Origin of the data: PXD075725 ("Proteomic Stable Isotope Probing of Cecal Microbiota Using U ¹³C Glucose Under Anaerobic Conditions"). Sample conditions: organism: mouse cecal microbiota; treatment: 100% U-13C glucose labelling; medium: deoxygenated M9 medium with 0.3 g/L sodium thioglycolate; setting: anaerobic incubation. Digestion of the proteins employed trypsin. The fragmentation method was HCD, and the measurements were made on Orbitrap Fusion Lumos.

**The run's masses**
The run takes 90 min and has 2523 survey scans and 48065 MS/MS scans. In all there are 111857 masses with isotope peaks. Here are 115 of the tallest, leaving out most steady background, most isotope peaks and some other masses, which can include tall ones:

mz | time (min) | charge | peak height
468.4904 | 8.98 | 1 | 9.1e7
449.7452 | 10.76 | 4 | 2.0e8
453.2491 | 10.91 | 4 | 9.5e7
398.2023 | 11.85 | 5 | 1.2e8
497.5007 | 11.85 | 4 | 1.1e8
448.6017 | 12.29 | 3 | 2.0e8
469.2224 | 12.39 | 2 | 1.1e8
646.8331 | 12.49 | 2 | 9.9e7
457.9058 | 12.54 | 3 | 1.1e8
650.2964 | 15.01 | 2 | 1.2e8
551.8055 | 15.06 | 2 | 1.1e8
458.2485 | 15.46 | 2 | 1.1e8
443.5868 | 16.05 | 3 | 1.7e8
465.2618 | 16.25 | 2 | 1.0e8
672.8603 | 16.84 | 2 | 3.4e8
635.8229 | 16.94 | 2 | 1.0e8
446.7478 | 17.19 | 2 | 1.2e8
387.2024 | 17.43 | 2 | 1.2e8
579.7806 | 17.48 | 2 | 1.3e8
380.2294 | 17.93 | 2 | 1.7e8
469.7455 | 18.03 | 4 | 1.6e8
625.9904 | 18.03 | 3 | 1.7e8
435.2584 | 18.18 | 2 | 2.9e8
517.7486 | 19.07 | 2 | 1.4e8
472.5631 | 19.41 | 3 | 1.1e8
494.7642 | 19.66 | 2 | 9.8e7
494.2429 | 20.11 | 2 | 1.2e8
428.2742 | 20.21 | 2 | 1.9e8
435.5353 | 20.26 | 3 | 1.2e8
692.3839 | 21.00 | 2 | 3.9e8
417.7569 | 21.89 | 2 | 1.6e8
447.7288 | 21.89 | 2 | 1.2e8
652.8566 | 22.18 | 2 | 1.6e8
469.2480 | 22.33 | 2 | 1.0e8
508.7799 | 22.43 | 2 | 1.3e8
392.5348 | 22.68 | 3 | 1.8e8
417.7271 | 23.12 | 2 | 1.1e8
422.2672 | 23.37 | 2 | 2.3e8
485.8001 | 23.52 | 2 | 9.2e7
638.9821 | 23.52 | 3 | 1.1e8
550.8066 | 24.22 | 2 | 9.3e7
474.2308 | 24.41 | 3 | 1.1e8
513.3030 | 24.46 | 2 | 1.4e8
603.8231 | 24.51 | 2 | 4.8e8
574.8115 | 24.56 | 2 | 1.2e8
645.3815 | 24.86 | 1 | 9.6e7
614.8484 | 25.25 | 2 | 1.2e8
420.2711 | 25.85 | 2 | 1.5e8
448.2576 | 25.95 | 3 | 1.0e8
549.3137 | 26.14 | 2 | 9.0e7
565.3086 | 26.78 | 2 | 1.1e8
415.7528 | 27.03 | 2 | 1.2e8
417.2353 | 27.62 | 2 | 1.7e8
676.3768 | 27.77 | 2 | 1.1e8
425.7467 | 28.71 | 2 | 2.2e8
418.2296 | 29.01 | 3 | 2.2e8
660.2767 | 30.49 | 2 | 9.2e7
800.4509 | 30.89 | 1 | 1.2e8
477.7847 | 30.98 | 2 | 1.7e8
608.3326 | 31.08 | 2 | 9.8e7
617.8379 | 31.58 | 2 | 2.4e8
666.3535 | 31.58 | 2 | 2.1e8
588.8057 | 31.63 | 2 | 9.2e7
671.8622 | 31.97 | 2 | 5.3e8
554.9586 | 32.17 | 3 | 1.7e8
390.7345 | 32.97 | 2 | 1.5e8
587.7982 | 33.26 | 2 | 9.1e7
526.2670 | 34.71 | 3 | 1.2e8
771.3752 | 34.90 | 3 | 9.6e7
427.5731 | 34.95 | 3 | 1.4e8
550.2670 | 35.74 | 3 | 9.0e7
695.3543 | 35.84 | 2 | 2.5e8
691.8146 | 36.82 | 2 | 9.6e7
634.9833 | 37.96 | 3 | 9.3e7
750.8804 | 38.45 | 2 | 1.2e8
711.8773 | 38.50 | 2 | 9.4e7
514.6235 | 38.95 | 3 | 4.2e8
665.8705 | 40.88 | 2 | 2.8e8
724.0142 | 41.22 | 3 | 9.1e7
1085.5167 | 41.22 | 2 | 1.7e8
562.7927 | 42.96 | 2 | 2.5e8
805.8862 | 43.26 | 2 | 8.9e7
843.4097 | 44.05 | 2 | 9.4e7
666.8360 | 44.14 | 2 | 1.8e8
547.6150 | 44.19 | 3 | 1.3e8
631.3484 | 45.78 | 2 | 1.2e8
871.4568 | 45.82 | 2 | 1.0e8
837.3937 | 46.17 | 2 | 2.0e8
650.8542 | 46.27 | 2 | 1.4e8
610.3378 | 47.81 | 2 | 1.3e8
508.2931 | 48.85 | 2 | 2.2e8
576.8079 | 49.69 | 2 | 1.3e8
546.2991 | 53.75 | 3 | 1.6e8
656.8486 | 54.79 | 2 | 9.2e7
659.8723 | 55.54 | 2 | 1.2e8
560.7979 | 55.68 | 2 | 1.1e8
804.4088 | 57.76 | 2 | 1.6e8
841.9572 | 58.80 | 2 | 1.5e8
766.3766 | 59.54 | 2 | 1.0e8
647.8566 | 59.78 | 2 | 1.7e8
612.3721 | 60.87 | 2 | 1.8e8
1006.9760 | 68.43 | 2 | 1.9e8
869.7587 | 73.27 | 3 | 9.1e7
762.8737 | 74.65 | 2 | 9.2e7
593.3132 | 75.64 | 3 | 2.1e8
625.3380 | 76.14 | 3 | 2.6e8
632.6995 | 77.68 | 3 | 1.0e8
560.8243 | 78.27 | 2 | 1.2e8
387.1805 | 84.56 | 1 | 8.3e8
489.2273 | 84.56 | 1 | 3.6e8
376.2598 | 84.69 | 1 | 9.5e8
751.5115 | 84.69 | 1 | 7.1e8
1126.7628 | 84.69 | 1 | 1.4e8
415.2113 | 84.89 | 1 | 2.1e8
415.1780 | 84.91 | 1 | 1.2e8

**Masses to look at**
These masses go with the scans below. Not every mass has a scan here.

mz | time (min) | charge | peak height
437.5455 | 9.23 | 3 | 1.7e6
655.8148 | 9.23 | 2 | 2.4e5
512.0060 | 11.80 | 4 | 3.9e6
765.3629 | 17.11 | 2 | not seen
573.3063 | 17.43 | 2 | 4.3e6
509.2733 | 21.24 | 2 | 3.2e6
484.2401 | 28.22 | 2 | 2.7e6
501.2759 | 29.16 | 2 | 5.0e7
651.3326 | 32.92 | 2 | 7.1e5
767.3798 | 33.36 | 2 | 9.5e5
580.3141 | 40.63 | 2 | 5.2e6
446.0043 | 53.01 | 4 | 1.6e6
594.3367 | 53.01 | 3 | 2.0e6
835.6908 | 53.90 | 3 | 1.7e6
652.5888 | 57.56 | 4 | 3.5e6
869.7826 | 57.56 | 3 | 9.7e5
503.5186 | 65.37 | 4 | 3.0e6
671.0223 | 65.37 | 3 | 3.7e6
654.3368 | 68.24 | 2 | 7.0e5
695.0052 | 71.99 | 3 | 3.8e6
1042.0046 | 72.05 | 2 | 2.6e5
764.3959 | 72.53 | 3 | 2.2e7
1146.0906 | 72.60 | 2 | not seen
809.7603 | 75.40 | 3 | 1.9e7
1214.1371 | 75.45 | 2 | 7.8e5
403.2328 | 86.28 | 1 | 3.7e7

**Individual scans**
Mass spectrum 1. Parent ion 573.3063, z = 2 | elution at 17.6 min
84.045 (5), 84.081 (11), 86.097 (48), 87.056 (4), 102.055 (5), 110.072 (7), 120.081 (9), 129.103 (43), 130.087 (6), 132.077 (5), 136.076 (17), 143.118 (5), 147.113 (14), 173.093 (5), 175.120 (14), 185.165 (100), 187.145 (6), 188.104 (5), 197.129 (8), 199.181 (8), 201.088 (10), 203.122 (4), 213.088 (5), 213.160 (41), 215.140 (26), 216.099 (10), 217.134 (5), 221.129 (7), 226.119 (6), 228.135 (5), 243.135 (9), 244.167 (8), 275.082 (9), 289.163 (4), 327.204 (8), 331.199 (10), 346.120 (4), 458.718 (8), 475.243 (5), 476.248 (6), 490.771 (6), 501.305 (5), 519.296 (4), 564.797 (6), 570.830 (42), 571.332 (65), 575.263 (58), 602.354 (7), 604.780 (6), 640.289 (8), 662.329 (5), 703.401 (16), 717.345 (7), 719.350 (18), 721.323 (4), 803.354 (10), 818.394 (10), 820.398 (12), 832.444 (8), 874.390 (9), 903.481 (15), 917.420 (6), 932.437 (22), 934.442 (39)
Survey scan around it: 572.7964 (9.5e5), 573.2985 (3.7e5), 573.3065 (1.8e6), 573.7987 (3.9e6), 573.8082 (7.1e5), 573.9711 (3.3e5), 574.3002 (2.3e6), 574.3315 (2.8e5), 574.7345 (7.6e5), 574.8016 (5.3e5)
Likeliest peptide: ELAETTGISPK
Confidence: firm
Ion assignments: 147.113 = y1, 244.167 = y2, 331.199 = y3, 501.305 = y5, 602.354 = y6, 703.401 = y7, 832.444 = y8, 903.481 = y9, 243.135 = b2, 129.103 = y1-18, 130.087 = y1-17, 102.055 = a1, 215.140 = a2, 564.797 = precursor-17^2+, 84.045 = Imm-E-18, 84.081 = Imm-K-17, 86.097 = Imm-L/I

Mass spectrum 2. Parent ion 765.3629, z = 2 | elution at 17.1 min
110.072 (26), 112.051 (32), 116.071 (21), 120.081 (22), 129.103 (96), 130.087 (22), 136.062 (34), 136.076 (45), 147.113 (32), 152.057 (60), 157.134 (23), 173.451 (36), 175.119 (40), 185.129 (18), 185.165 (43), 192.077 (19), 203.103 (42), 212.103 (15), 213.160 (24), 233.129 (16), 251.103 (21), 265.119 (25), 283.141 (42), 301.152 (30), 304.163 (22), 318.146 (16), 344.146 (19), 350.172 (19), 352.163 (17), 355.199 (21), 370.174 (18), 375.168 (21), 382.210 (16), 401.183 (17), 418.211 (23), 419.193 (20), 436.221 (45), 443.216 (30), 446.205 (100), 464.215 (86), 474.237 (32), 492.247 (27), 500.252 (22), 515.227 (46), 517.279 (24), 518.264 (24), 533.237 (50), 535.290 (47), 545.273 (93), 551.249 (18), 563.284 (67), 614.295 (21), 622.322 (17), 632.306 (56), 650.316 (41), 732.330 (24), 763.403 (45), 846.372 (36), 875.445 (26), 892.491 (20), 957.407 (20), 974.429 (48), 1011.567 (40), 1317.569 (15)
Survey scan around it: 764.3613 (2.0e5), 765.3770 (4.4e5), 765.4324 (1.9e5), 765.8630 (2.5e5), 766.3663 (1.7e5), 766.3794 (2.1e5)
Likeliest peptide: VLDDIQNGQQDER
Confidence: firm
Ion assignments: 175.119 = y1, 304.163 = y2, 419.193 = y3, 732.330 = y6, 846.372 = y7, 974.429 = y8, 1317.569 = y11, 213.160 = b2, 443.216 = b4, 401.183 = y3-18, 957.407 = y8-17, 185.165 = a2

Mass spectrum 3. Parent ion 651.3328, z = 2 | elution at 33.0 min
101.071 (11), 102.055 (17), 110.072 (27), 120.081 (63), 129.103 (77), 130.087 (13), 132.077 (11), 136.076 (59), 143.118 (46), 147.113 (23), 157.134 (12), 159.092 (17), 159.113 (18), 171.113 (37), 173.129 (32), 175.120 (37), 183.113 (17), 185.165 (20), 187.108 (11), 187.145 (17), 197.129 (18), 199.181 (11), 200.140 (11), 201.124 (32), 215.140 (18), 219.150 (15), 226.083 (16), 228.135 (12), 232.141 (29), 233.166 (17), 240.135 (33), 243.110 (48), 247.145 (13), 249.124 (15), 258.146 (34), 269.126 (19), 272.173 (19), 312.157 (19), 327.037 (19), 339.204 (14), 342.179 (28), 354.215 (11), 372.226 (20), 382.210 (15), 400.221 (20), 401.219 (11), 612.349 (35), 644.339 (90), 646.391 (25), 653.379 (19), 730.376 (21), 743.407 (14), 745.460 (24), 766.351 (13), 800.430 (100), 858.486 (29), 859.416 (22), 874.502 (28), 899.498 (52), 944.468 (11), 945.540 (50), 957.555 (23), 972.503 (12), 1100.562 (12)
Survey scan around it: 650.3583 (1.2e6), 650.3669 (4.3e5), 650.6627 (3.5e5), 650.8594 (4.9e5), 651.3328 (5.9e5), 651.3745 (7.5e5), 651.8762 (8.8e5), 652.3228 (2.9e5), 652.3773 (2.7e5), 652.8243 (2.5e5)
Likeliest peptide: LSEIETLDEPR
Confidence: good
Ion assignments: 175.120 = y1, 272.173 = y2, 401.219 = y3, 730.376 = y6, 859.416 = y7, 972.503 = y8, 201.124 = b2, 183.113 = b2-18, 312.157 = b3-18, 173.129 = a2, 102.055 = Imm-E
Likely interfering peptide: GATGLVGVPVTDGR (2+), giving 232.141 = y2, 400.221 = b5, 644.339 = y6, 743.407 = y7, 800.430 = y8, 899.498 = y9

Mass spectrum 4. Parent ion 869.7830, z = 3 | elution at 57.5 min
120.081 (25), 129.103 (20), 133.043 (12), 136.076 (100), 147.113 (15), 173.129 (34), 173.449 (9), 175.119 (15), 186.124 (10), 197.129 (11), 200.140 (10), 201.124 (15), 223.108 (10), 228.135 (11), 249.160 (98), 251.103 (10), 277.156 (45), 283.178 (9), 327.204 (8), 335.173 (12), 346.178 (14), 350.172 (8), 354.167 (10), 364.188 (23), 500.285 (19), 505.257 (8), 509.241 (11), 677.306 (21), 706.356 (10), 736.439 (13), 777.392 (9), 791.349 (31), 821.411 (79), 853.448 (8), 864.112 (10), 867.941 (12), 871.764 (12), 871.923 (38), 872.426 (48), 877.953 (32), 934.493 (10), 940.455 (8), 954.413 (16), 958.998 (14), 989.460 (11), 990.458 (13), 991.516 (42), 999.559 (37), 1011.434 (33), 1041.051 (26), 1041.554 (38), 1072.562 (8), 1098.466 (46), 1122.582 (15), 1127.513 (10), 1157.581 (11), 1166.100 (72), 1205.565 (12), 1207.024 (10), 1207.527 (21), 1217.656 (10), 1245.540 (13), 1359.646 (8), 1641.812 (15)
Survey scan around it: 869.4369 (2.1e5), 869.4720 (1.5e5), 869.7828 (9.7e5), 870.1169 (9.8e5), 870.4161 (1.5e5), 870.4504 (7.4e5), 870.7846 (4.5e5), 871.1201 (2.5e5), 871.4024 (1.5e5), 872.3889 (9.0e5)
Likeliest peptide: YLSYVNLLPGKYDETDGKQLYK
Confidence: good
Ion assignments: 147.113 = y1, 736.439 = y6, 1359.646 = y11, 1641.812 = y14, 821.411 = y14^2+, 877.953 = y15^2+, 934.493 = y16^2+, 991.516 = y17^2+, 1041.051 = y18^2+, 1122.582 = y19^2+, 1166.100 = y20^2+, 277.156 = b2, 364.188 = b3, 853.448 = b7, 129.103 = y1-18, 1157.581 = y20-17^2+, 346.178 = b3-18, 509.241 = b4-18, 249.160 = a2, 864.112 = precursor-17^3+, 173.129 = internal-LS-28, 186.124 = internal-GK, 200.140 = internal-NL-28, 201.124 = internal-LS, 223.108 = internal-SY-28, 228.135 = internal-NL, 251.103 = internal-SY, 283.178 = internal-PGK, 327.204 = internal-VNL, 350.172 = internal-SYV, 136.076 = Imm-Y, 1041.554 = y18^2+ iso1

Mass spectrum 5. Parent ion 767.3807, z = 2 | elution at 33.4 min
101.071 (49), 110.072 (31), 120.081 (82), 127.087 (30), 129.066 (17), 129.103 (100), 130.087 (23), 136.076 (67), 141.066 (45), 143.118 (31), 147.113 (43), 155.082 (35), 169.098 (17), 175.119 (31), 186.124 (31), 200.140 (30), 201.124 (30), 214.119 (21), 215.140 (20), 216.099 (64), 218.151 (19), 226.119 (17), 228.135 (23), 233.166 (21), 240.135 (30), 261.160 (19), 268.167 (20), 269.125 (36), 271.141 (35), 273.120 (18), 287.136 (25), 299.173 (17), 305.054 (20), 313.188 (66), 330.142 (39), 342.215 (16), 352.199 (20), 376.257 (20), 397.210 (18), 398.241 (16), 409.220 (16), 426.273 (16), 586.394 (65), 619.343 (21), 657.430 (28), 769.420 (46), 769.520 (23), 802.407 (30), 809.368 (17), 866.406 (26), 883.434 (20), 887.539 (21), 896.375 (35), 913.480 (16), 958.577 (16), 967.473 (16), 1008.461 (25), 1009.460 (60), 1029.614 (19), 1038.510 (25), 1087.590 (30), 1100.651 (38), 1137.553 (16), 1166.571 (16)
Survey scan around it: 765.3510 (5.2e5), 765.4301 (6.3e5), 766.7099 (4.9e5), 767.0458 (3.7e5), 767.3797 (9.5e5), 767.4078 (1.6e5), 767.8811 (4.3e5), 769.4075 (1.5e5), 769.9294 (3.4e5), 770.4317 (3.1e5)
Likeliest peptide: GPIEKIEENDSFR
Confidence: firm
Ion assignments: 175.119 = y1, 409.220 = y3, 896.375 = y7, 1009.460 = y8, 1137.553 = y9, 155.082 = b2, 268.167 = b3, 397.210 = b4, 127.087 = a2, 120.081 = Imm-F

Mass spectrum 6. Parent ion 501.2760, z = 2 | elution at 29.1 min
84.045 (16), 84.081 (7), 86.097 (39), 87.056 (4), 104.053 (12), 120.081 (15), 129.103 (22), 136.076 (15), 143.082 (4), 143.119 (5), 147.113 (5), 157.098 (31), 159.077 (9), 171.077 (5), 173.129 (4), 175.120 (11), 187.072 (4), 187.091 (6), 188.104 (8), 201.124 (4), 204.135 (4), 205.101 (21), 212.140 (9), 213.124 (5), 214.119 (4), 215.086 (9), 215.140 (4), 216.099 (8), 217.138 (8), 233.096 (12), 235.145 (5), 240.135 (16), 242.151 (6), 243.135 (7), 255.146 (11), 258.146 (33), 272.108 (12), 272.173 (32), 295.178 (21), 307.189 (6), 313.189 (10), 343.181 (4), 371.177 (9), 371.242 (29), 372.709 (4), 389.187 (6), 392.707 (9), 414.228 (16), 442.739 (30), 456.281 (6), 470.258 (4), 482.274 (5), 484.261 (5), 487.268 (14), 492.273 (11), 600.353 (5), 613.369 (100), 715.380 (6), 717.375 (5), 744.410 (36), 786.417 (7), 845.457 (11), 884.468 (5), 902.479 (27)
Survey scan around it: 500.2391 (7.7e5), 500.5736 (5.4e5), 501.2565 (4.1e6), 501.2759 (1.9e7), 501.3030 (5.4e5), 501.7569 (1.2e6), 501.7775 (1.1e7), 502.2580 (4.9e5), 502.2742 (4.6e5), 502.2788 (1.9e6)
Likeliest peptide: VGTMIEVPR
Confidence: firm
Ion assignments: 175.120 = y1, 272.173 = y2, 371.242 = y3, 613.369 = y5, 307.189 = y5^2+, 744.410 = y6, 372.709 = y6^2+, 845.457 = y7, 902.479 = y8, 157.098 = b2, 258.146 = b3, 389.187 = b4, 255.146 = y2-17, 482.274 = y4-18, 414.228 = y7-18^2+, 884.468 = y8-18, 442.739 = y8-18^2+, 240.135 = b3-18, 371.177 = b4-18, 484.261 = b5-18, 129.103 = a2, 492.273 = precursor-18^2+, 159.077 = internal-GT, 205.101 = internal-TM-28, 215.086 = internal-TM-18, 215.140 = internal-IE-28, 233.096 = internal-TM, 243.135 = internal-IE, 84.045 = Imm-E-18, 86.097 = Imm-L/I, 104.053 = Imm-M

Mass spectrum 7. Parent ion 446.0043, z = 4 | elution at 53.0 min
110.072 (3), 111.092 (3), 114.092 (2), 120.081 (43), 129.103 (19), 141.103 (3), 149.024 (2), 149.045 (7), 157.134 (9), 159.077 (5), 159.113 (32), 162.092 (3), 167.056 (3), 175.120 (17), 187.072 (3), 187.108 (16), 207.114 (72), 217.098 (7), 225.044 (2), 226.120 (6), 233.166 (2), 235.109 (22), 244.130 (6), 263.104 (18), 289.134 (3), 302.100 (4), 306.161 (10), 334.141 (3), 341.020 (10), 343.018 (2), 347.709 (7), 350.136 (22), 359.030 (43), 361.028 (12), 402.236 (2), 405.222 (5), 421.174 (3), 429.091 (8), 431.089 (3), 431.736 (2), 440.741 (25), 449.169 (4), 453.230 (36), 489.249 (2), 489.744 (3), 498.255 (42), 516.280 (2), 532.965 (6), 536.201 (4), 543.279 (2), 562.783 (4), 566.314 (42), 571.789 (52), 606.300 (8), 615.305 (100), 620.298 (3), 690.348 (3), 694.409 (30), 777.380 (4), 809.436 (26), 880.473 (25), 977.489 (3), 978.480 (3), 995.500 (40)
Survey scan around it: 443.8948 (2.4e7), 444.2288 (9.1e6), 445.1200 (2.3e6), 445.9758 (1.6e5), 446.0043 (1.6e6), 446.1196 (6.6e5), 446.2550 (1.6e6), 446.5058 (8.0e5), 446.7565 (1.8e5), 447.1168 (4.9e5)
Likeliest peptide: ALFDDKLILHVNPTGK
Confidence: good
Ion assignments: 402.236 = y4, 516.280 = y5, 532.965 = y14^3+, 690.348 = b6, 129.103 = y1-18, 187.108 = y2-17, 809.436 = b15-17^2+, 157.134 = a2, 110.072 = Imm-H, 120.081 = Imm-F

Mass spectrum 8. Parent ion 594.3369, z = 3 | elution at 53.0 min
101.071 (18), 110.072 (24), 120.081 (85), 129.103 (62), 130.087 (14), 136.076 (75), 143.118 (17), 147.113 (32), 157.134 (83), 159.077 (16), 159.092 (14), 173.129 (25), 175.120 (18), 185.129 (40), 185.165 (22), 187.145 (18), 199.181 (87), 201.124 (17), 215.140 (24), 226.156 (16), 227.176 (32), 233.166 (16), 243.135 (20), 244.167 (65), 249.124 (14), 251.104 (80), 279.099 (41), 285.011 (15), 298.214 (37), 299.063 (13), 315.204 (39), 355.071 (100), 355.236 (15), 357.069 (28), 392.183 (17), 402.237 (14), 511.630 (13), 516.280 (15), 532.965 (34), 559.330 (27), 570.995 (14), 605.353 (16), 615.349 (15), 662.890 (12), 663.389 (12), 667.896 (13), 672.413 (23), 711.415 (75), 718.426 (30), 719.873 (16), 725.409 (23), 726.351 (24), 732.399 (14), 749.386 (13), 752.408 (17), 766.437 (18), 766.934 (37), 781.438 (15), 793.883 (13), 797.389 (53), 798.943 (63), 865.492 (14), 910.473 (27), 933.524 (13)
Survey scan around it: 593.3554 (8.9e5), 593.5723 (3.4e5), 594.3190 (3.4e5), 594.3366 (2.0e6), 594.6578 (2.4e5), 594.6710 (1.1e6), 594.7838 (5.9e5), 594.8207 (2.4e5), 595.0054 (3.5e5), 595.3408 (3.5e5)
Same neutral mass as scan 7, in a different charge state and at about the same time. Shared peaks include that scan's y4, y5 and y14^3+.
Likeliest peptide: ALFDDKLILHVNPTGK
Confidence: firm
Ion assignments: 147.113 = y1, 402.237 = y4, 516.280 = y5, 615.349 = y6, 752.408 = y7, 865.492 = y8, 667.896 = y12^2+, 725.409 = y13^2+, 798.943 = y14^2+, 532.965 = y14^3+, 185.129 = b2, 129.103 = y1-18, 130.087 = y1-17, 157.134 = a2, 110.072 = Imm-H, 120.081 = Imm-F

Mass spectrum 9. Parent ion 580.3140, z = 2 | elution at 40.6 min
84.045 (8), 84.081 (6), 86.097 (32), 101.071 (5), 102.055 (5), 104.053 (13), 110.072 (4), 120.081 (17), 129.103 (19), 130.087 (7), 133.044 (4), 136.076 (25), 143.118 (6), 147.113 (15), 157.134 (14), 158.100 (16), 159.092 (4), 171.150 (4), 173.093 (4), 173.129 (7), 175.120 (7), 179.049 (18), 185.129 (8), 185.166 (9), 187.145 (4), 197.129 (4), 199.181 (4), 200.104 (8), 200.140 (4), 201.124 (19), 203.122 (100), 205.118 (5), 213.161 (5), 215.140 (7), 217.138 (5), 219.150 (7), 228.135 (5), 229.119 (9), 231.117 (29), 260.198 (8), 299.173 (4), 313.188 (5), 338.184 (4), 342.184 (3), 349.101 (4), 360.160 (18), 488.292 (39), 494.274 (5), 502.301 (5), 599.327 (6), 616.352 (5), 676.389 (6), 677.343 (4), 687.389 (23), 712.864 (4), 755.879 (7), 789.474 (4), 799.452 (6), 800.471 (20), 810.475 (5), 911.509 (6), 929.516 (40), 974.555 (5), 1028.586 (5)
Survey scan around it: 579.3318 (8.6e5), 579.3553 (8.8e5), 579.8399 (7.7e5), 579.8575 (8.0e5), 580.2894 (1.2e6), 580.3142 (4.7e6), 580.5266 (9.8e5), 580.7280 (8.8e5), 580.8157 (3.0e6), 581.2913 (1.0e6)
Likeliest peptide: MVELAQPMLK
Confidence: firm
Ion assignments: 147.113 = y1, 260.198 = y2, 488.292 = y4, 616.352 = y5, 687.389 = y6, 800.471 = y7, 929.516 = y8, 1028.586 = y9, 231.117 = b2, 360.160 = b3, 129.103 = y1-18, 130.087 = y1-17, 599.327 = y5-17, 911.509 = y8-18, 203.122 = a2, 157.134 = internal-LA-28, 185.129 = internal-LA, 200.104 = internal-AQ, 201.124 = internal-VE-28, 229.119 = internal-VE, 313.188 = internal-LAQ, 342.184 = internal-PML, 84.045 = Imm-E-18, 84.081 = Imm-K-17, 86.097 = Imm-L/I, 101.071 = Imm-Q, 102.055 = Imm-E, 104.053 = Imm-M

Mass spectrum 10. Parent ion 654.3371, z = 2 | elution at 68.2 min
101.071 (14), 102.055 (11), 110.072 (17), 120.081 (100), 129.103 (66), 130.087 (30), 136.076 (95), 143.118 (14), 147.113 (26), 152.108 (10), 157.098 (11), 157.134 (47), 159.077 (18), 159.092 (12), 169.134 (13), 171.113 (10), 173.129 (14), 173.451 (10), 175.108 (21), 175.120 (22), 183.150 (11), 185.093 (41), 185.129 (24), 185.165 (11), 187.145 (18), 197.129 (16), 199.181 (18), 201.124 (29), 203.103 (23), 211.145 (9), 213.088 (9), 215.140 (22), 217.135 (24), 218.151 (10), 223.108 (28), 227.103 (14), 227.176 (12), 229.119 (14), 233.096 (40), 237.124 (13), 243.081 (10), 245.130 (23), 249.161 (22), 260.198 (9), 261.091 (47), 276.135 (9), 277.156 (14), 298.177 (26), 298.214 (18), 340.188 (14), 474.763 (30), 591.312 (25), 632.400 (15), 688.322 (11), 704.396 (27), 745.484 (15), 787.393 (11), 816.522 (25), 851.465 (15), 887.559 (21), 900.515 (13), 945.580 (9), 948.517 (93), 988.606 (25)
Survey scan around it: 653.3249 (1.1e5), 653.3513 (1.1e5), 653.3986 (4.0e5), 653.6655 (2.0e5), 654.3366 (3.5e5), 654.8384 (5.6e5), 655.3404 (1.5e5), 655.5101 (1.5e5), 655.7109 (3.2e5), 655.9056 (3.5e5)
Likeliest peptide: EMVPFISELSR
Confidence: good
Ion assignments: 175.120 = y1, 591.312 = y5, 704.396 = y6, 851.465 = y7, 948.517 = y8, 474.763 = y8^2+, 261.091 = b2, 243.081 = b2-18, 102.055 = a1, 233.096 = a2, 120.081 = Imm-F

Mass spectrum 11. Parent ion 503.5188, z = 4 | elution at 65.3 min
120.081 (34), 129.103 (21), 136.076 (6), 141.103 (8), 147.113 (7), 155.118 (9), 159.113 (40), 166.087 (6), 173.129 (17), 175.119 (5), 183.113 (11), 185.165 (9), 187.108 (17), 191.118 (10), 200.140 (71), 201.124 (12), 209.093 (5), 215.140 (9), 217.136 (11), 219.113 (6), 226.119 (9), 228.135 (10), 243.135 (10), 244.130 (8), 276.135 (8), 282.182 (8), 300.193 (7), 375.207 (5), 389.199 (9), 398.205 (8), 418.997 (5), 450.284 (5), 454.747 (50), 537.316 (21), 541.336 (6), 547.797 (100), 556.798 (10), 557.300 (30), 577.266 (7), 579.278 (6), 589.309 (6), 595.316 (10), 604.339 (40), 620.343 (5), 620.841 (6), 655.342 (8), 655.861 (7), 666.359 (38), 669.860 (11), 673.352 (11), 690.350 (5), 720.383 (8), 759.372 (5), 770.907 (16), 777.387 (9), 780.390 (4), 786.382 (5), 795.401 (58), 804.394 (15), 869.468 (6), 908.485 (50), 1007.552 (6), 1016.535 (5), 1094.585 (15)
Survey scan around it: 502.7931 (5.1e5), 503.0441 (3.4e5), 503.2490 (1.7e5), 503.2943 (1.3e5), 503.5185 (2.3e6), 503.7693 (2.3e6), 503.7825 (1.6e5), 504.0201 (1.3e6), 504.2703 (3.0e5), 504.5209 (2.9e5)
Likeliest peptide: NIDKTTMISVLEESFRK
Confidence: firm
Ion assignments: 147.113 = y1, 450.284 = y3, 537.316 = y4, 666.359 = y5, 795.401 = y6, 398.205 = y6^2+, 908.485 = y7, 454.747 = y7^2+, 1007.552 = y8, 1094.585 = y9, 547.797 = y9^2+, 604.339 = y10^2+, 669.860 = y11^2+, 720.383 = y12^2+, 770.907 = y13^2+, 595.316 = y15^3+, 228.135 = b2, 673.352 = b6, 804.394 = b7, 129.103 = y1-18, 777.387 = y6-18, 389.199 = y6-18^2+, 655.342 = b6-18, 786.382 = b7-18, 200.140 = a2, 159.113 = internal-SV-28, 173.129 = internal-IS-28, 183.113 = internal-IS-18, 187.108 = internal-SV, 201.124 = internal-IS, 215.140 = internal-LE-28, 243.135 = internal-LE, 244.130 = internal-DK, 282.182 = internal-ISV-18, 300.193 = internal-ISV, 120.081 = Imm-F

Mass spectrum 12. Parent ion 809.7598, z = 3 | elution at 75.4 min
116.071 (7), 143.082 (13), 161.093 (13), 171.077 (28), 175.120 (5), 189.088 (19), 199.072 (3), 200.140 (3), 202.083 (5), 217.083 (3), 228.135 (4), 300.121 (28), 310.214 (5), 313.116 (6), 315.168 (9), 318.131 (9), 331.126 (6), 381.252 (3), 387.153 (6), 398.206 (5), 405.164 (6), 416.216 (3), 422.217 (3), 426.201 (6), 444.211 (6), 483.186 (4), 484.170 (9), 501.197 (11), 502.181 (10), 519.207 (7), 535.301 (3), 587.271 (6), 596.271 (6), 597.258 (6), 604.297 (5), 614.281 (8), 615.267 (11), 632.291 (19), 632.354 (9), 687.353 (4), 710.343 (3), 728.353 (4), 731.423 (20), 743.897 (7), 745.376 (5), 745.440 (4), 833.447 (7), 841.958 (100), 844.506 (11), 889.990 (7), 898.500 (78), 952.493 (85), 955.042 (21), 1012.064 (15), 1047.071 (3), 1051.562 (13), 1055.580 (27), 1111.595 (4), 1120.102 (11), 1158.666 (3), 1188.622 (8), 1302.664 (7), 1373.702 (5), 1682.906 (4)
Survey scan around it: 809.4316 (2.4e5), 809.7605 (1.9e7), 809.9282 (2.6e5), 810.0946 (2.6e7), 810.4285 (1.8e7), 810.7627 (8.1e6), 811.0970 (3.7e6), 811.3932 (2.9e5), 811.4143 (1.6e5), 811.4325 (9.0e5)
Likeliest peptide: STESNILPVLANHVPGFFVTER
Confidence: firm
Ion assignments: 175.120 = y1, 952.493 = y8, 1051.562 = y9, 1188.622 = y10, 1302.664 = y11, 1373.702 = y12, 687.353 = y12^2+, 743.897 = y13^2+, 1682.906 = y15, 841.958 = y15^2+, 898.500 = y16^2+, 955.042 = y17^2+, 1012.064 = y18^2+, 1055.580 = y19^2+, 1120.102 = y20^2+, 189.088 = b2, 318.131 = b3, 405.164 = b4, 519.207 = b5, 632.291 = b6, 745.376 = b7, 833.447 = y15-17^2+, 889.990 = y16-17^2+, 1047.071 = y19-17^2+, 1111.595 = y20-17^2+, 171.077 = b2-18, 300.121 = b3-18, 387.153 = b4-18, 501.197 = b5-18, 502.181 = b5-17, 614.281 = b6-18, 615.267 = b6-17, 728.353 = b7-17, 161.093 = a2, 604.297 = a6, 199.072 = internal-ES-18, 200.140 = internal-NI-28, 202.083 = internal-SN, 217.083 = internal-ES, 228.135 = internal-NI, 310.214 = internal-LPV, 313.116 = internal-ESN-18, 315.168 = internal-SNI, 331.126 = internal-ESN, 381.252 = internal-PVLA, 422.217 = internal-ANHV, 444.211 = internal-ESNI, 632.354 = internal-PVLANH

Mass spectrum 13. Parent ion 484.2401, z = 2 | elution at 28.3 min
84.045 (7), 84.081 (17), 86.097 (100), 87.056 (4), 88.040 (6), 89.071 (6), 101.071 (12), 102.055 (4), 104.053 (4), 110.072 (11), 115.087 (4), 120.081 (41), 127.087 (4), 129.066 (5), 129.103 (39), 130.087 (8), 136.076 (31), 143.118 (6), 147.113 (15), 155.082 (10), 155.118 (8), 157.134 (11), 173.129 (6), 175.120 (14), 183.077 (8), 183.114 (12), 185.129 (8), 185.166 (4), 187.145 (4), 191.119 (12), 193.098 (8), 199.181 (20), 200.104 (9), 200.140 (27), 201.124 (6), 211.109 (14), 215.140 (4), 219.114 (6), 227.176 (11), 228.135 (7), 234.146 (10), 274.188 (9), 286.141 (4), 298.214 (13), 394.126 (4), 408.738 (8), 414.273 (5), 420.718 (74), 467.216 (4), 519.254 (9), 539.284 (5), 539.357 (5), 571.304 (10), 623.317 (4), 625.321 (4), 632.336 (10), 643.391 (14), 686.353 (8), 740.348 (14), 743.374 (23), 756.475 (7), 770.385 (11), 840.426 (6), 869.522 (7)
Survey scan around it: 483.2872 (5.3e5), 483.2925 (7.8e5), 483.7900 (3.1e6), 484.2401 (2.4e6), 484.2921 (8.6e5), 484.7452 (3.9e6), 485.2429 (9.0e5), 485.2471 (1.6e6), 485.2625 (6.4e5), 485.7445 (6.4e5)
Likeliest peptide: NIDDYLSK
Confidence: tentative
Ion assignments: 147.113 = y1, 234.146 = y2, 625.321 = y5, 740.348 = y6, 228.135 = b2, 129.103 = y1-18, 130.087 = y1-17, 211.109 = b2-17, 87.056 = a1, 200.140 = a2, 394.126 = internal-DDY, 84.081 = Imm-K-17, 86.097 = Imm-L/I, 88.040 = Imm-D, 136.076 = Imm-Y
Likely interfering peptide: GAPGFSFGTK (2+), giving 129.066 = b2, 539.284 = y5, 686.353 = y6, 743.374 = y7, 840.426 = y8

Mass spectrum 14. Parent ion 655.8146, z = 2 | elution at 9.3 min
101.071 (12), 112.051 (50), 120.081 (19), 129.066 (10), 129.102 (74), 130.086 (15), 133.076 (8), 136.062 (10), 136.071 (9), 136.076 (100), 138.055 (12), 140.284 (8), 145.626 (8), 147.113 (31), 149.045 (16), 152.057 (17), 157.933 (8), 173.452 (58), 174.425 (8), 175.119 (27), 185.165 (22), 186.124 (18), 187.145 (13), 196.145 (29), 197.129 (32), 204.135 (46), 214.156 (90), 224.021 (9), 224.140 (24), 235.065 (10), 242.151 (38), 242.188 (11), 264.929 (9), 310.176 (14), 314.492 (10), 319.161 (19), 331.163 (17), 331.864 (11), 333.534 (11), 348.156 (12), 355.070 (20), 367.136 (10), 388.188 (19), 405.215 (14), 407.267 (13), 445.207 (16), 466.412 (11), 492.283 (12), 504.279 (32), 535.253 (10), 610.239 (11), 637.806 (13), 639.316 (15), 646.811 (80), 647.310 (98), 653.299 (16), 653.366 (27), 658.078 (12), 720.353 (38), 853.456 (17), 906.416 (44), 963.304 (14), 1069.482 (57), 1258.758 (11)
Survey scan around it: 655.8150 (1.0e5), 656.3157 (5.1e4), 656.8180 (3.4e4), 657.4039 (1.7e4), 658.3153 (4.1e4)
Likeliest peptide: QLYGESEGKDGK
Confidence: firm
Ion assignments: 147.113 = y1, 204.135 = y2, 319.161 = y3, 504.279 = y5, 720.353 = y7, 906.416 = y9, 1069.482 = y10, 242.151 = b2, 405.215 = b3, 129.102 = y1-18, 130.086 = y1-17, 186.124 = y2-18, 224.140 = b2-18, 388.188 = b3-17, 445.207 = b4-17, 101.071 = a1, 214.156 = a2, 646.811 = precursor-18^2+, 647.310 = precursor-17^2+, 136.076 = Imm-Y

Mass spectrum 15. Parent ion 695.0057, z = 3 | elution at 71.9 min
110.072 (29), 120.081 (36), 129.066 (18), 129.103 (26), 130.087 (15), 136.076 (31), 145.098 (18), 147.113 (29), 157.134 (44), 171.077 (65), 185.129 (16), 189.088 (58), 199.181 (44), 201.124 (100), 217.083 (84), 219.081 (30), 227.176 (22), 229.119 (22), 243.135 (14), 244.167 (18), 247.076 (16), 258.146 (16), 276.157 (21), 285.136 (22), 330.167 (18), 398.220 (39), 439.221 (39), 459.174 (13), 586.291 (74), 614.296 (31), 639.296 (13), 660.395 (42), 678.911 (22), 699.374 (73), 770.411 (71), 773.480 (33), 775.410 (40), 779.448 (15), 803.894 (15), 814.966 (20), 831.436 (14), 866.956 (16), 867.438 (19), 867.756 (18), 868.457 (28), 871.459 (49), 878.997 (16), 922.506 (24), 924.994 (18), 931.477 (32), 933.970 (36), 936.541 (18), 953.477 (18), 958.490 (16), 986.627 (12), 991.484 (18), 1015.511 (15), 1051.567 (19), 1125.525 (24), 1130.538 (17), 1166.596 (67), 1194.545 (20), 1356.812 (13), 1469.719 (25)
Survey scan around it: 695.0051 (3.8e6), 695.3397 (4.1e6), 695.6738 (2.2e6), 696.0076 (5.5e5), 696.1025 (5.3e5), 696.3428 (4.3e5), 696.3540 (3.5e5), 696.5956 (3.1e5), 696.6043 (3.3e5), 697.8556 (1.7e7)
Likeliest peptide: TDLFHPLEDGSTALFYEK
Confidence: firm
Ion assignments: 147.113 = y1, 276.157 = y2, 439.221 = y3, 586.291 = y4, 699.374 = y5, 770.411 = y6, 871.459 = y7, 958.490 = y8, 1015.511 = y9, 1130.538 = y10, 1469.719 = y13, 803.894 = y14^2+, 933.970 = y16^2+, 991.484 = y17^2+, 217.083 = b2, 330.167 = b3, 614.296 = b5, 953.477 = b8, 1125.525 = b10, 129.103 = y1-18, 130.087 = y1-17, 258.146 = y2-18, 285.136 = y4-17^2+, 1194.545 = b11-18, 189.088 = a2, 157.134 = internal-AL-28, 185.129 = internal-AL, 201.124 = internal-DL-28, 229.119 = internal-DL, 243.135 = internal-LE, 398.220 = internal-LFH, 110.072 = Imm-H, 120.081 = Imm-F, 136.076 = Imm-Y

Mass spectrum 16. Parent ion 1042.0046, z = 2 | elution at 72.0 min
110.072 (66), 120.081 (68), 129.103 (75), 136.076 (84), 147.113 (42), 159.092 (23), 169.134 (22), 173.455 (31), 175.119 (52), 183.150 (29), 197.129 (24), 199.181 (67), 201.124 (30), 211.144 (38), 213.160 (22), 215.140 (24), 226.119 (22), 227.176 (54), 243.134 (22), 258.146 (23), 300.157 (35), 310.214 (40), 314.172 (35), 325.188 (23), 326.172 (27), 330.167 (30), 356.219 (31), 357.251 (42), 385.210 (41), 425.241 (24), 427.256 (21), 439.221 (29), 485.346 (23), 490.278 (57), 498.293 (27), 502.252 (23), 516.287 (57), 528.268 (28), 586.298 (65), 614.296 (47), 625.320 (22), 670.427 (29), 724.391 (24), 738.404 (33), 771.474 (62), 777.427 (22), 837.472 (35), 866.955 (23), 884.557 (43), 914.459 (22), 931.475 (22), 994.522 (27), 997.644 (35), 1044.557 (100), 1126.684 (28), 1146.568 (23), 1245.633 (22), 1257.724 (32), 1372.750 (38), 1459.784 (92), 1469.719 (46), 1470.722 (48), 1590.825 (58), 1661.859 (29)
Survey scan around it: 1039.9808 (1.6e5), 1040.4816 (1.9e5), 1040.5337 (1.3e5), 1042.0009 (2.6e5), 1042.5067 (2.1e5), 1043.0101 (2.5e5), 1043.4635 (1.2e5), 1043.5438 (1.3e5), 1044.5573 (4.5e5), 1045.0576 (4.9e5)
Same neutral mass as scan 15, at another charge and at about the same time. Shared peaks include that scan's b3, b5, y1, y3 and y13.
Likeliest peptide: TDLFHPLEDGSTALFYEK
Confidence: good
Ion assignments: 147.113 = y1, 439.221 = y3, 1469.719 = y13, 330.167 = b3, 614.296 = b5, 129.103 = y1-18, 258.146 = y2-18, 586.298 = a5, 110.072 = Imm-H, 120.081 = Imm-F, 136.076 = Imm-Y, 1470.722 = y13 iso1

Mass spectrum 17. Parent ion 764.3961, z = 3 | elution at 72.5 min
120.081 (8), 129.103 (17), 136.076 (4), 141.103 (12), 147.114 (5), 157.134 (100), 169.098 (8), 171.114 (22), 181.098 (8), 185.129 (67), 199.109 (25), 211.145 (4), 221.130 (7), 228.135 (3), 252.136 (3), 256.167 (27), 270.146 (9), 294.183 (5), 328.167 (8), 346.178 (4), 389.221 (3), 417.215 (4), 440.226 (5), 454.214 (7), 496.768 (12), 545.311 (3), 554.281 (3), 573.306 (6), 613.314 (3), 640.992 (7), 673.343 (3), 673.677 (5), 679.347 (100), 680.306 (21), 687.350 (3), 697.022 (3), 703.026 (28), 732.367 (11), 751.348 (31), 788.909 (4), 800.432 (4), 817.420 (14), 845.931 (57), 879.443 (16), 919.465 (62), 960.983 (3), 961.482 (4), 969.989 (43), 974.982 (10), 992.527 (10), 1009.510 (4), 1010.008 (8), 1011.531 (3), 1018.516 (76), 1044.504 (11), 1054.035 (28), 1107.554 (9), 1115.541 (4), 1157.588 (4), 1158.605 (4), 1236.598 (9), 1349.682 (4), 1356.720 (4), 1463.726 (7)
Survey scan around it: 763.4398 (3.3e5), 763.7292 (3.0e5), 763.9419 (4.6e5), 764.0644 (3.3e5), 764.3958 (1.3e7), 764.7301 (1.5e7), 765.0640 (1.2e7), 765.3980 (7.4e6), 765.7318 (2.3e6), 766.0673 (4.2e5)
Likeliest peptide: AIAPTFGGINLEDIKAPEC[Carbamidomethyl]FK
Confidence: firm
Ion assignments: 147.114 = y1, 294.183 = y2, 454.214 = y3, 680.306 = y5, 751.348 = y6, 879.443 = y7, 440.226 = y7^2+, 992.527 = y8, 496.768 = y8^2+, 1107.554 = y9, 554.281 = y9^2+, 1236.598 = y10, 1349.682 = y11, 1463.726 = y12, 732.367 = y12^2+, 788.909 = y13^2+, 817.420 = y14^2+, 845.931 = y15^2+, 919.465 = y16^2+, 969.989 = y17^2+, 1018.516 = y18^2+, 679.347 = y18^3+, 1054.035 = y19^2+, 703.026 = y19^3+, 185.129 = b2, 256.167 = b3, 129.103 = y1-18, 960.983 = y17-18^2+, 961.482 = y17-17^2+, 1009.510 = y18-18^2+, 1010.008 = y18-17^2+, 157.134 = a2, 141.103 = internal-AP-28, 169.098 = internal-AP, 171.114 = internal-GI, 181.098 = internal-PT-18, 199.109 = internal-PT, 228.135 = internal-IN, 252.136 = internal-APT-18, 270.146 = internal-APT, 328.167 = internal-PTF-18, 346.178 = internal-PTF, 417.215 = internal-APTF, 573.306 = internal-PTFGGI, 120.081 = Imm-F

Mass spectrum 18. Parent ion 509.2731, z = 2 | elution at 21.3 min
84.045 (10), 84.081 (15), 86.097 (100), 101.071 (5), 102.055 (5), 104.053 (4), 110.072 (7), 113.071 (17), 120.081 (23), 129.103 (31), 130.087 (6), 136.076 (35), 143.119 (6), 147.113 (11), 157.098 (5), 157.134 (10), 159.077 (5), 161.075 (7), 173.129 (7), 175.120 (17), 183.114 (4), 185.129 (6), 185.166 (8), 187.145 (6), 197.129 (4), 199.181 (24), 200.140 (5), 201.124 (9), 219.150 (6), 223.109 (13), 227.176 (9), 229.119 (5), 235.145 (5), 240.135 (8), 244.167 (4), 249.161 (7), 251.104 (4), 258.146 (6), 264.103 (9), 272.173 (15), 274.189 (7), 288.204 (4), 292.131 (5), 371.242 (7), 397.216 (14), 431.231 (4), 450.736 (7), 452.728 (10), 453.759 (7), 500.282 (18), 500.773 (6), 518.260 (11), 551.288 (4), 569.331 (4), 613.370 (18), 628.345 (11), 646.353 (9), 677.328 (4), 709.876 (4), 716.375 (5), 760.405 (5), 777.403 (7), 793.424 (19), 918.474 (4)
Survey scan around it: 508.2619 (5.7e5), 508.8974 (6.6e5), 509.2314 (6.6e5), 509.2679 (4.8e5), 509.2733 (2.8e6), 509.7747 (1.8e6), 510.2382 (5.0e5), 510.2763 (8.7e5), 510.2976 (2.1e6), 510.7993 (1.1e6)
Against scan 6, the neutral mass is about 15.99 Da heavier. Shared peaks include that scan's b2, b3, y1, y2, y3 and y5. Moved by the same mass: scan 6's y6 to 760.405, y8 to 918.474.
Likeliest peptide: VGTM[Oxidation]IEVPR
Confidence: firm
Ion assignments: 175.120 = y1, 272.173 = y2, 371.242 = y3, 500.282 = y4, 613.370 = y5, 760.405 = y6, 431.231 = y7^2+, 918.474 = y8, 157.098 = b2, 258.146 = b3, 450.736 = y8-18^2+, 240.135 = b3-18, 129.103 = a2, 84.045 = Imm-E-18, 86.097 = Imm-L/I, 102.055 = Imm-E, 104.053 = Imm-M

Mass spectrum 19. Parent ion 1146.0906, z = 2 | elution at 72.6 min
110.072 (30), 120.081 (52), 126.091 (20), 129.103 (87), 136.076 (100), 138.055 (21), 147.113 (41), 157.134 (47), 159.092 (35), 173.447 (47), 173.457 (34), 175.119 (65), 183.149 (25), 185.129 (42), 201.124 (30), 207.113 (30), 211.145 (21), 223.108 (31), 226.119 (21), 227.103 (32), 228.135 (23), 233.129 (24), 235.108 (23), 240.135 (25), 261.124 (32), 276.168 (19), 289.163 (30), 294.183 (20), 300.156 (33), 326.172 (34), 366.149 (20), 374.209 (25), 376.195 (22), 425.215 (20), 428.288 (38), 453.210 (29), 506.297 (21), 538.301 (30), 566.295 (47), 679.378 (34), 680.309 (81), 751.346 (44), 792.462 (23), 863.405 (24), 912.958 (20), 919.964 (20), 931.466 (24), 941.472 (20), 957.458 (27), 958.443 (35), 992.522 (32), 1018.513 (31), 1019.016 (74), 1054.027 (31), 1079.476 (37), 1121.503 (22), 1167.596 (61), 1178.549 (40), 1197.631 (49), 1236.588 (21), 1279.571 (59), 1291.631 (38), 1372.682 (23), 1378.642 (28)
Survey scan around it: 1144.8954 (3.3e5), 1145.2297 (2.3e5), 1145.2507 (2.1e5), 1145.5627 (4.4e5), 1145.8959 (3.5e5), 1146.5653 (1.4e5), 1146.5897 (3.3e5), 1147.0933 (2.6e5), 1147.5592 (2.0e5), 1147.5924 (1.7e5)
Same neutral mass as scan 17, in a different charge state and at about the same time. The peaks in common include scan 17's y1, y2, y5, y6, y8, y10, y18^2+ and y19^2+.
Likeliest peptide: AIAPTFGGINLEDIKAPEC[Carbamidomethyl]FK
Confidence: good
Ion assignments: 147.113 = y1, 294.183 = y2, 680.309 = y5, 751.346 = y6, 992.522 = y8, 1236.588 = y10, 1018.513 = y18^2+, 1054.027 = y19^2+, 185.129 = b2, 129.103 = y1-18, 157.134 = a2, 228.135 = internal-GGI, 120.081 = Imm-F, 1019.016 = y18^2+ iso1

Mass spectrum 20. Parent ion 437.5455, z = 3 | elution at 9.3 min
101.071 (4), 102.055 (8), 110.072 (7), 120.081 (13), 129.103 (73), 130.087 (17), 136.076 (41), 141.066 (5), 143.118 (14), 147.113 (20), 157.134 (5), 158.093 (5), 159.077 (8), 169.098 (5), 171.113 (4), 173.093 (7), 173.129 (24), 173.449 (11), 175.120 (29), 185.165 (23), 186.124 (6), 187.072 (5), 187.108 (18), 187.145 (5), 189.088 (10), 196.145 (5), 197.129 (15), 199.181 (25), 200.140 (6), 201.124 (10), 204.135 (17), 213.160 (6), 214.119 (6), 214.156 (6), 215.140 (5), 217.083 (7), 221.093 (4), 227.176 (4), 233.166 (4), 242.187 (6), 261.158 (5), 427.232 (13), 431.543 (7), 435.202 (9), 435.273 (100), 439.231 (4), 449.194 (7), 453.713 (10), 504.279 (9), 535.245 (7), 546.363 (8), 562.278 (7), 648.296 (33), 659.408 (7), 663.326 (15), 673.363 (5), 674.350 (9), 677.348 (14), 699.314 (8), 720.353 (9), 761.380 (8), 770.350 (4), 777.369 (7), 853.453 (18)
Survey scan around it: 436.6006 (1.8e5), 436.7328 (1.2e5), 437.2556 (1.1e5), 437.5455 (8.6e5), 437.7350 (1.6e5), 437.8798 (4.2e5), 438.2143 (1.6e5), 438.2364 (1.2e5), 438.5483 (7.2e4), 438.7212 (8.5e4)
The same neutral mass as scan 14, in a different charge state and at about the same time. Recurring here: that scan's y1, y2, y5 and y7.
Likeliest peptide: QLYGESEGKDGK
Confidence: firm
Ion assignments: 147.113 = y1, 204.135 = y2, 504.279 = y5, 720.353 = y7, 453.713 = y9^2+, 535.245 = y10^2+, 129.103 = y1-18, 130.087 = y1-17, 186.124 = y2-18, 187.108 = y2-17, 101.071 = a1, 214.156 = a2, 431.543 = precursor-18^3+, 102.055 = Imm-E, 136.076 = Imm-Y

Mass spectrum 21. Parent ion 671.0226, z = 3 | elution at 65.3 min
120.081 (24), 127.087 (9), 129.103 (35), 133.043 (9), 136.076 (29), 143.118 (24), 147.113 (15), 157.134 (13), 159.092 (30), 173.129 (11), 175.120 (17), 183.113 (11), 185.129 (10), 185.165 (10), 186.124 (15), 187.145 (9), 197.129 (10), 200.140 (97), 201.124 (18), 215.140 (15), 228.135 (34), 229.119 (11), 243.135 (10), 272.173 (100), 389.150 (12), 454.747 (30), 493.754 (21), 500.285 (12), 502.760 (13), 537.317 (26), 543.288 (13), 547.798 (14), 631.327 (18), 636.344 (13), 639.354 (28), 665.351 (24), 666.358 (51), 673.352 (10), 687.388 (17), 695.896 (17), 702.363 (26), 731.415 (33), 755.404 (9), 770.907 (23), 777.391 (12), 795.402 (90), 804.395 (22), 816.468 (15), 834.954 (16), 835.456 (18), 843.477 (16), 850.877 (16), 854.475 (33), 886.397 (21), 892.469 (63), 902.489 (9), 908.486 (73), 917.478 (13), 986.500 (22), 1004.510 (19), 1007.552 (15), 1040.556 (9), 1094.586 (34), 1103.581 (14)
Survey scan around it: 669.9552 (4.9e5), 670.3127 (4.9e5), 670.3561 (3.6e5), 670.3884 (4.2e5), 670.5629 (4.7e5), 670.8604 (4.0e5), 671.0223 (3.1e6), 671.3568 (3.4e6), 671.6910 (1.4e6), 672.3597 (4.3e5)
The same neutral mass as scan 11, in a different charge state and at about the same time. Shared peaks include scan 11's y5, y6, y7, y7^2+, y8, y9, y9^2+ and y13^2+.
Likeliest peptide: NIDKTTMISVLEESFRK
Confidence: firm
Ion assignments: 147.113 = y1, 537.317 = y4, 666.358 = y5, 795.402 = y6, 908.486 = y7, 454.747 = y7^2+, 1007.552 = y8, 1094.586 = y9, 547.798 = y9^2+, 770.907 = y13^2+, 834.954 = y14^2+, 892.469 = y15^2+, 228.135 = b2, 673.352 = b6, 804.395 = b7, 917.478 = b8, 1004.510 = b9, 502.760 = b9^2+, 1103.581 = b10, 129.103 = y1-18, 777.391 = y6-18, 986.500 = b9-18, 493.754 = b9-18^2+, 543.288 = b10-18^2+, 200.140 = a2, 665.351 = precursor-17^3+, 173.129 = internal-IS-28, 183.113 = internal-IS-18, 201.124 = internal-IS, 215.140 = internal-LE-28, 229.119 = internal-ID, 243.135 = internal-LE, 120.081 = Imm-F, 835.456 = y14^2+ iso1

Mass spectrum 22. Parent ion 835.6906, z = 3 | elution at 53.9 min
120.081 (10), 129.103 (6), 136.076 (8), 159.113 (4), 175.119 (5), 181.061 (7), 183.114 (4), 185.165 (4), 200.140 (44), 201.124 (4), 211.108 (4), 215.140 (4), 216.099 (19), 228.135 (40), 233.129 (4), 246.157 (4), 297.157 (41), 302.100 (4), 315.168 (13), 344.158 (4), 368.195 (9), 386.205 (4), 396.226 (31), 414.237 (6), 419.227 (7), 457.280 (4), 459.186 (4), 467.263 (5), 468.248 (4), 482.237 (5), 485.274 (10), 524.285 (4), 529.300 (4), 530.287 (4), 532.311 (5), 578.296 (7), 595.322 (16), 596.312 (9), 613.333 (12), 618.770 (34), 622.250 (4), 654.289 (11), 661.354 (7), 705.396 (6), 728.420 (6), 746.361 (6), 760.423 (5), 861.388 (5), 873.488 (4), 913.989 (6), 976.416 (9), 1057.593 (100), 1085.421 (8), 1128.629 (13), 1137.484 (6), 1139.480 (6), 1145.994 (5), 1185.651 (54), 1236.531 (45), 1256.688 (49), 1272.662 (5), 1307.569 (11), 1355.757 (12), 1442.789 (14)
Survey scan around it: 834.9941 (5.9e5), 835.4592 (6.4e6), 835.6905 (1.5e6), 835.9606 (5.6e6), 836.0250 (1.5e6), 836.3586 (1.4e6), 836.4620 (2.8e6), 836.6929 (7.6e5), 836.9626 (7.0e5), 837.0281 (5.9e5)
Likeliest peptide: SQQDYNFSDIAPYDDSEFHAR
Confidence: firm
Ion assignments: 175.119 = y1, 246.157 = y2, 530.287 = y4, 746.361 = y6, 861.388 = y7, 976.416 = y8, 1139.480 = y9, 1236.531 = y10, 618.770 = y10^2+, 1307.569 = y11, 654.289 = y11^2+, 216.099 = b2, 344.158 = b3, 459.186 = b4, 622.250 = b5, 1085.421 = b9, 120.081 = Imm-F, 136.076 = Imm-Y
Likely interfering peptide: NLSVAGAPSLVELNASK (2+), giving 228.135 = b2, 315.168 = b3, 414.237 = b4, 419.227 = y4, 485.274 = b5, 532.311 = y5, 613.333 = b7, 661.354 = y6, 760.423 = y7, 1057.593 = y10, 1128.629 = y11, 1185.651 = y12, 1256.688 = y13, 1355.757 = y14, 1442.789 = y15

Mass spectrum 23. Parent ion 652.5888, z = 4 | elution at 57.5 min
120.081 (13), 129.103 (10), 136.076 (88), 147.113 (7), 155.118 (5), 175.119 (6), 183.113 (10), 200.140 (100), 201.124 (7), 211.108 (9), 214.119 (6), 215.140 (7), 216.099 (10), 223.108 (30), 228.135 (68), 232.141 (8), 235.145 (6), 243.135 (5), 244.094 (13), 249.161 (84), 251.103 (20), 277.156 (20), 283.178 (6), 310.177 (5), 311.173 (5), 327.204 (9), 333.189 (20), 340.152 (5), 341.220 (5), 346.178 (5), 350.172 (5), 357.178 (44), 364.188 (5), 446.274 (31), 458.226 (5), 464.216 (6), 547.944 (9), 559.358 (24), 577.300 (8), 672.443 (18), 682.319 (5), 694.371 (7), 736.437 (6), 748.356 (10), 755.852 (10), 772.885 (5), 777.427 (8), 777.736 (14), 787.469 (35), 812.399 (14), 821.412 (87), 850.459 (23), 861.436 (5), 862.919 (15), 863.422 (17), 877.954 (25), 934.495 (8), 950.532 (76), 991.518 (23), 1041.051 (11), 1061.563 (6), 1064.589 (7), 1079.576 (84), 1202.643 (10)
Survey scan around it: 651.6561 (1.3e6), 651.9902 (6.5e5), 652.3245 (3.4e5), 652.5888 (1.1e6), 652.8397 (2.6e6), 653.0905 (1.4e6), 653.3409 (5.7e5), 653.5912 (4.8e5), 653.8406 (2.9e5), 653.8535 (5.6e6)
Same neutral mass as scan 4, in a different charge state and at about the same time. The peaks in common include that scan's b3, y1, y6, y14^2+, y15^2+, y16^2+, y17^2+ and y18^2+.
Likeliest peptide: YLSYVNLLPGKYDETDGKQLYK
Confidence: firm
Ion assignments: 147.113 = y1, 310.177 = y2, 736.437 = y6, 772.885 = y13^2+, 821.412 = y14^2+, 547.944 = y14^3+, 877.954 = y15^2+, 934.495 = y16^2+, 991.518 = y17^2+, 1041.051 = y18^2+, 694.371 = y18^3+, 777.736 = y20^3+, 277.156 = b2, 364.188 = b3, 129.103 = y1-18, 812.399 = y14-18^2+, 346.178 = b3-18, 249.161 = a2, 283.178 = internal-PGK, 327.204 = internal-VNL, 341.220 = internal-NLL, 350.172 = internal-SYV, 464.216 = internal-SYVN, 136.076 = Imm-Y

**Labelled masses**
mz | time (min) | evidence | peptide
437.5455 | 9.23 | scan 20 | QLYGESEGKDGK
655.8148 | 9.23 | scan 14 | QLYGESEGKDGK
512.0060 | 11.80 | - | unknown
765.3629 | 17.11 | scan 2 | VLDDIQNGQQDER
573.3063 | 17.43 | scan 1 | ELAETTGISPK
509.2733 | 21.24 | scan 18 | VGTM[Oxidation]IEVPR
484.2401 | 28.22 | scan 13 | NIDDYLSK (uncertain)
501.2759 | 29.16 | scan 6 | VGTMIEVPR
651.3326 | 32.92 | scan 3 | LSEIETLDEPR
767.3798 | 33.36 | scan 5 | GPIEKIEENDSFR
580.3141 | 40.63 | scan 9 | MVELAQPMLK
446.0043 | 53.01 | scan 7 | ALFDDKLILHVNPTGK
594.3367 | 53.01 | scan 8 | ALFDDKLILHVNPTGK
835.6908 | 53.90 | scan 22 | SQQDYNFSDIAPYDDSEFHAR
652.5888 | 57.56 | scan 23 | YLSYVNLLPGKYDETDGKQLYK
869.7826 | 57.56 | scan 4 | YLSYVNLLPGKYDETDGKQLYK
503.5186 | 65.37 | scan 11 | NIDKTTMISVLEESFRK
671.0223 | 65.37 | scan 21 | NIDKTTMISVLEESFRK
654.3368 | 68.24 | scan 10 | EMVPFISELSR
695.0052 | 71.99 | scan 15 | TDLFHPLEDGSTALFYEK
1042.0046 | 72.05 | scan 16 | TDLFHPLEDGSTALFYEK
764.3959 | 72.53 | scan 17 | AIAPTFGGINLEDIKAPEC[Carbamidomethyl]FK
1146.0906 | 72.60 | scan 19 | AIAPTFGGINLEDIKAPEC[Carbamidomethyl]FK
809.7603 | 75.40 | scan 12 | STESNILPVLANHVPGFFVTER
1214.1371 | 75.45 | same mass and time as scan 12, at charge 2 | STESNILPVLANHVPGFFVTER
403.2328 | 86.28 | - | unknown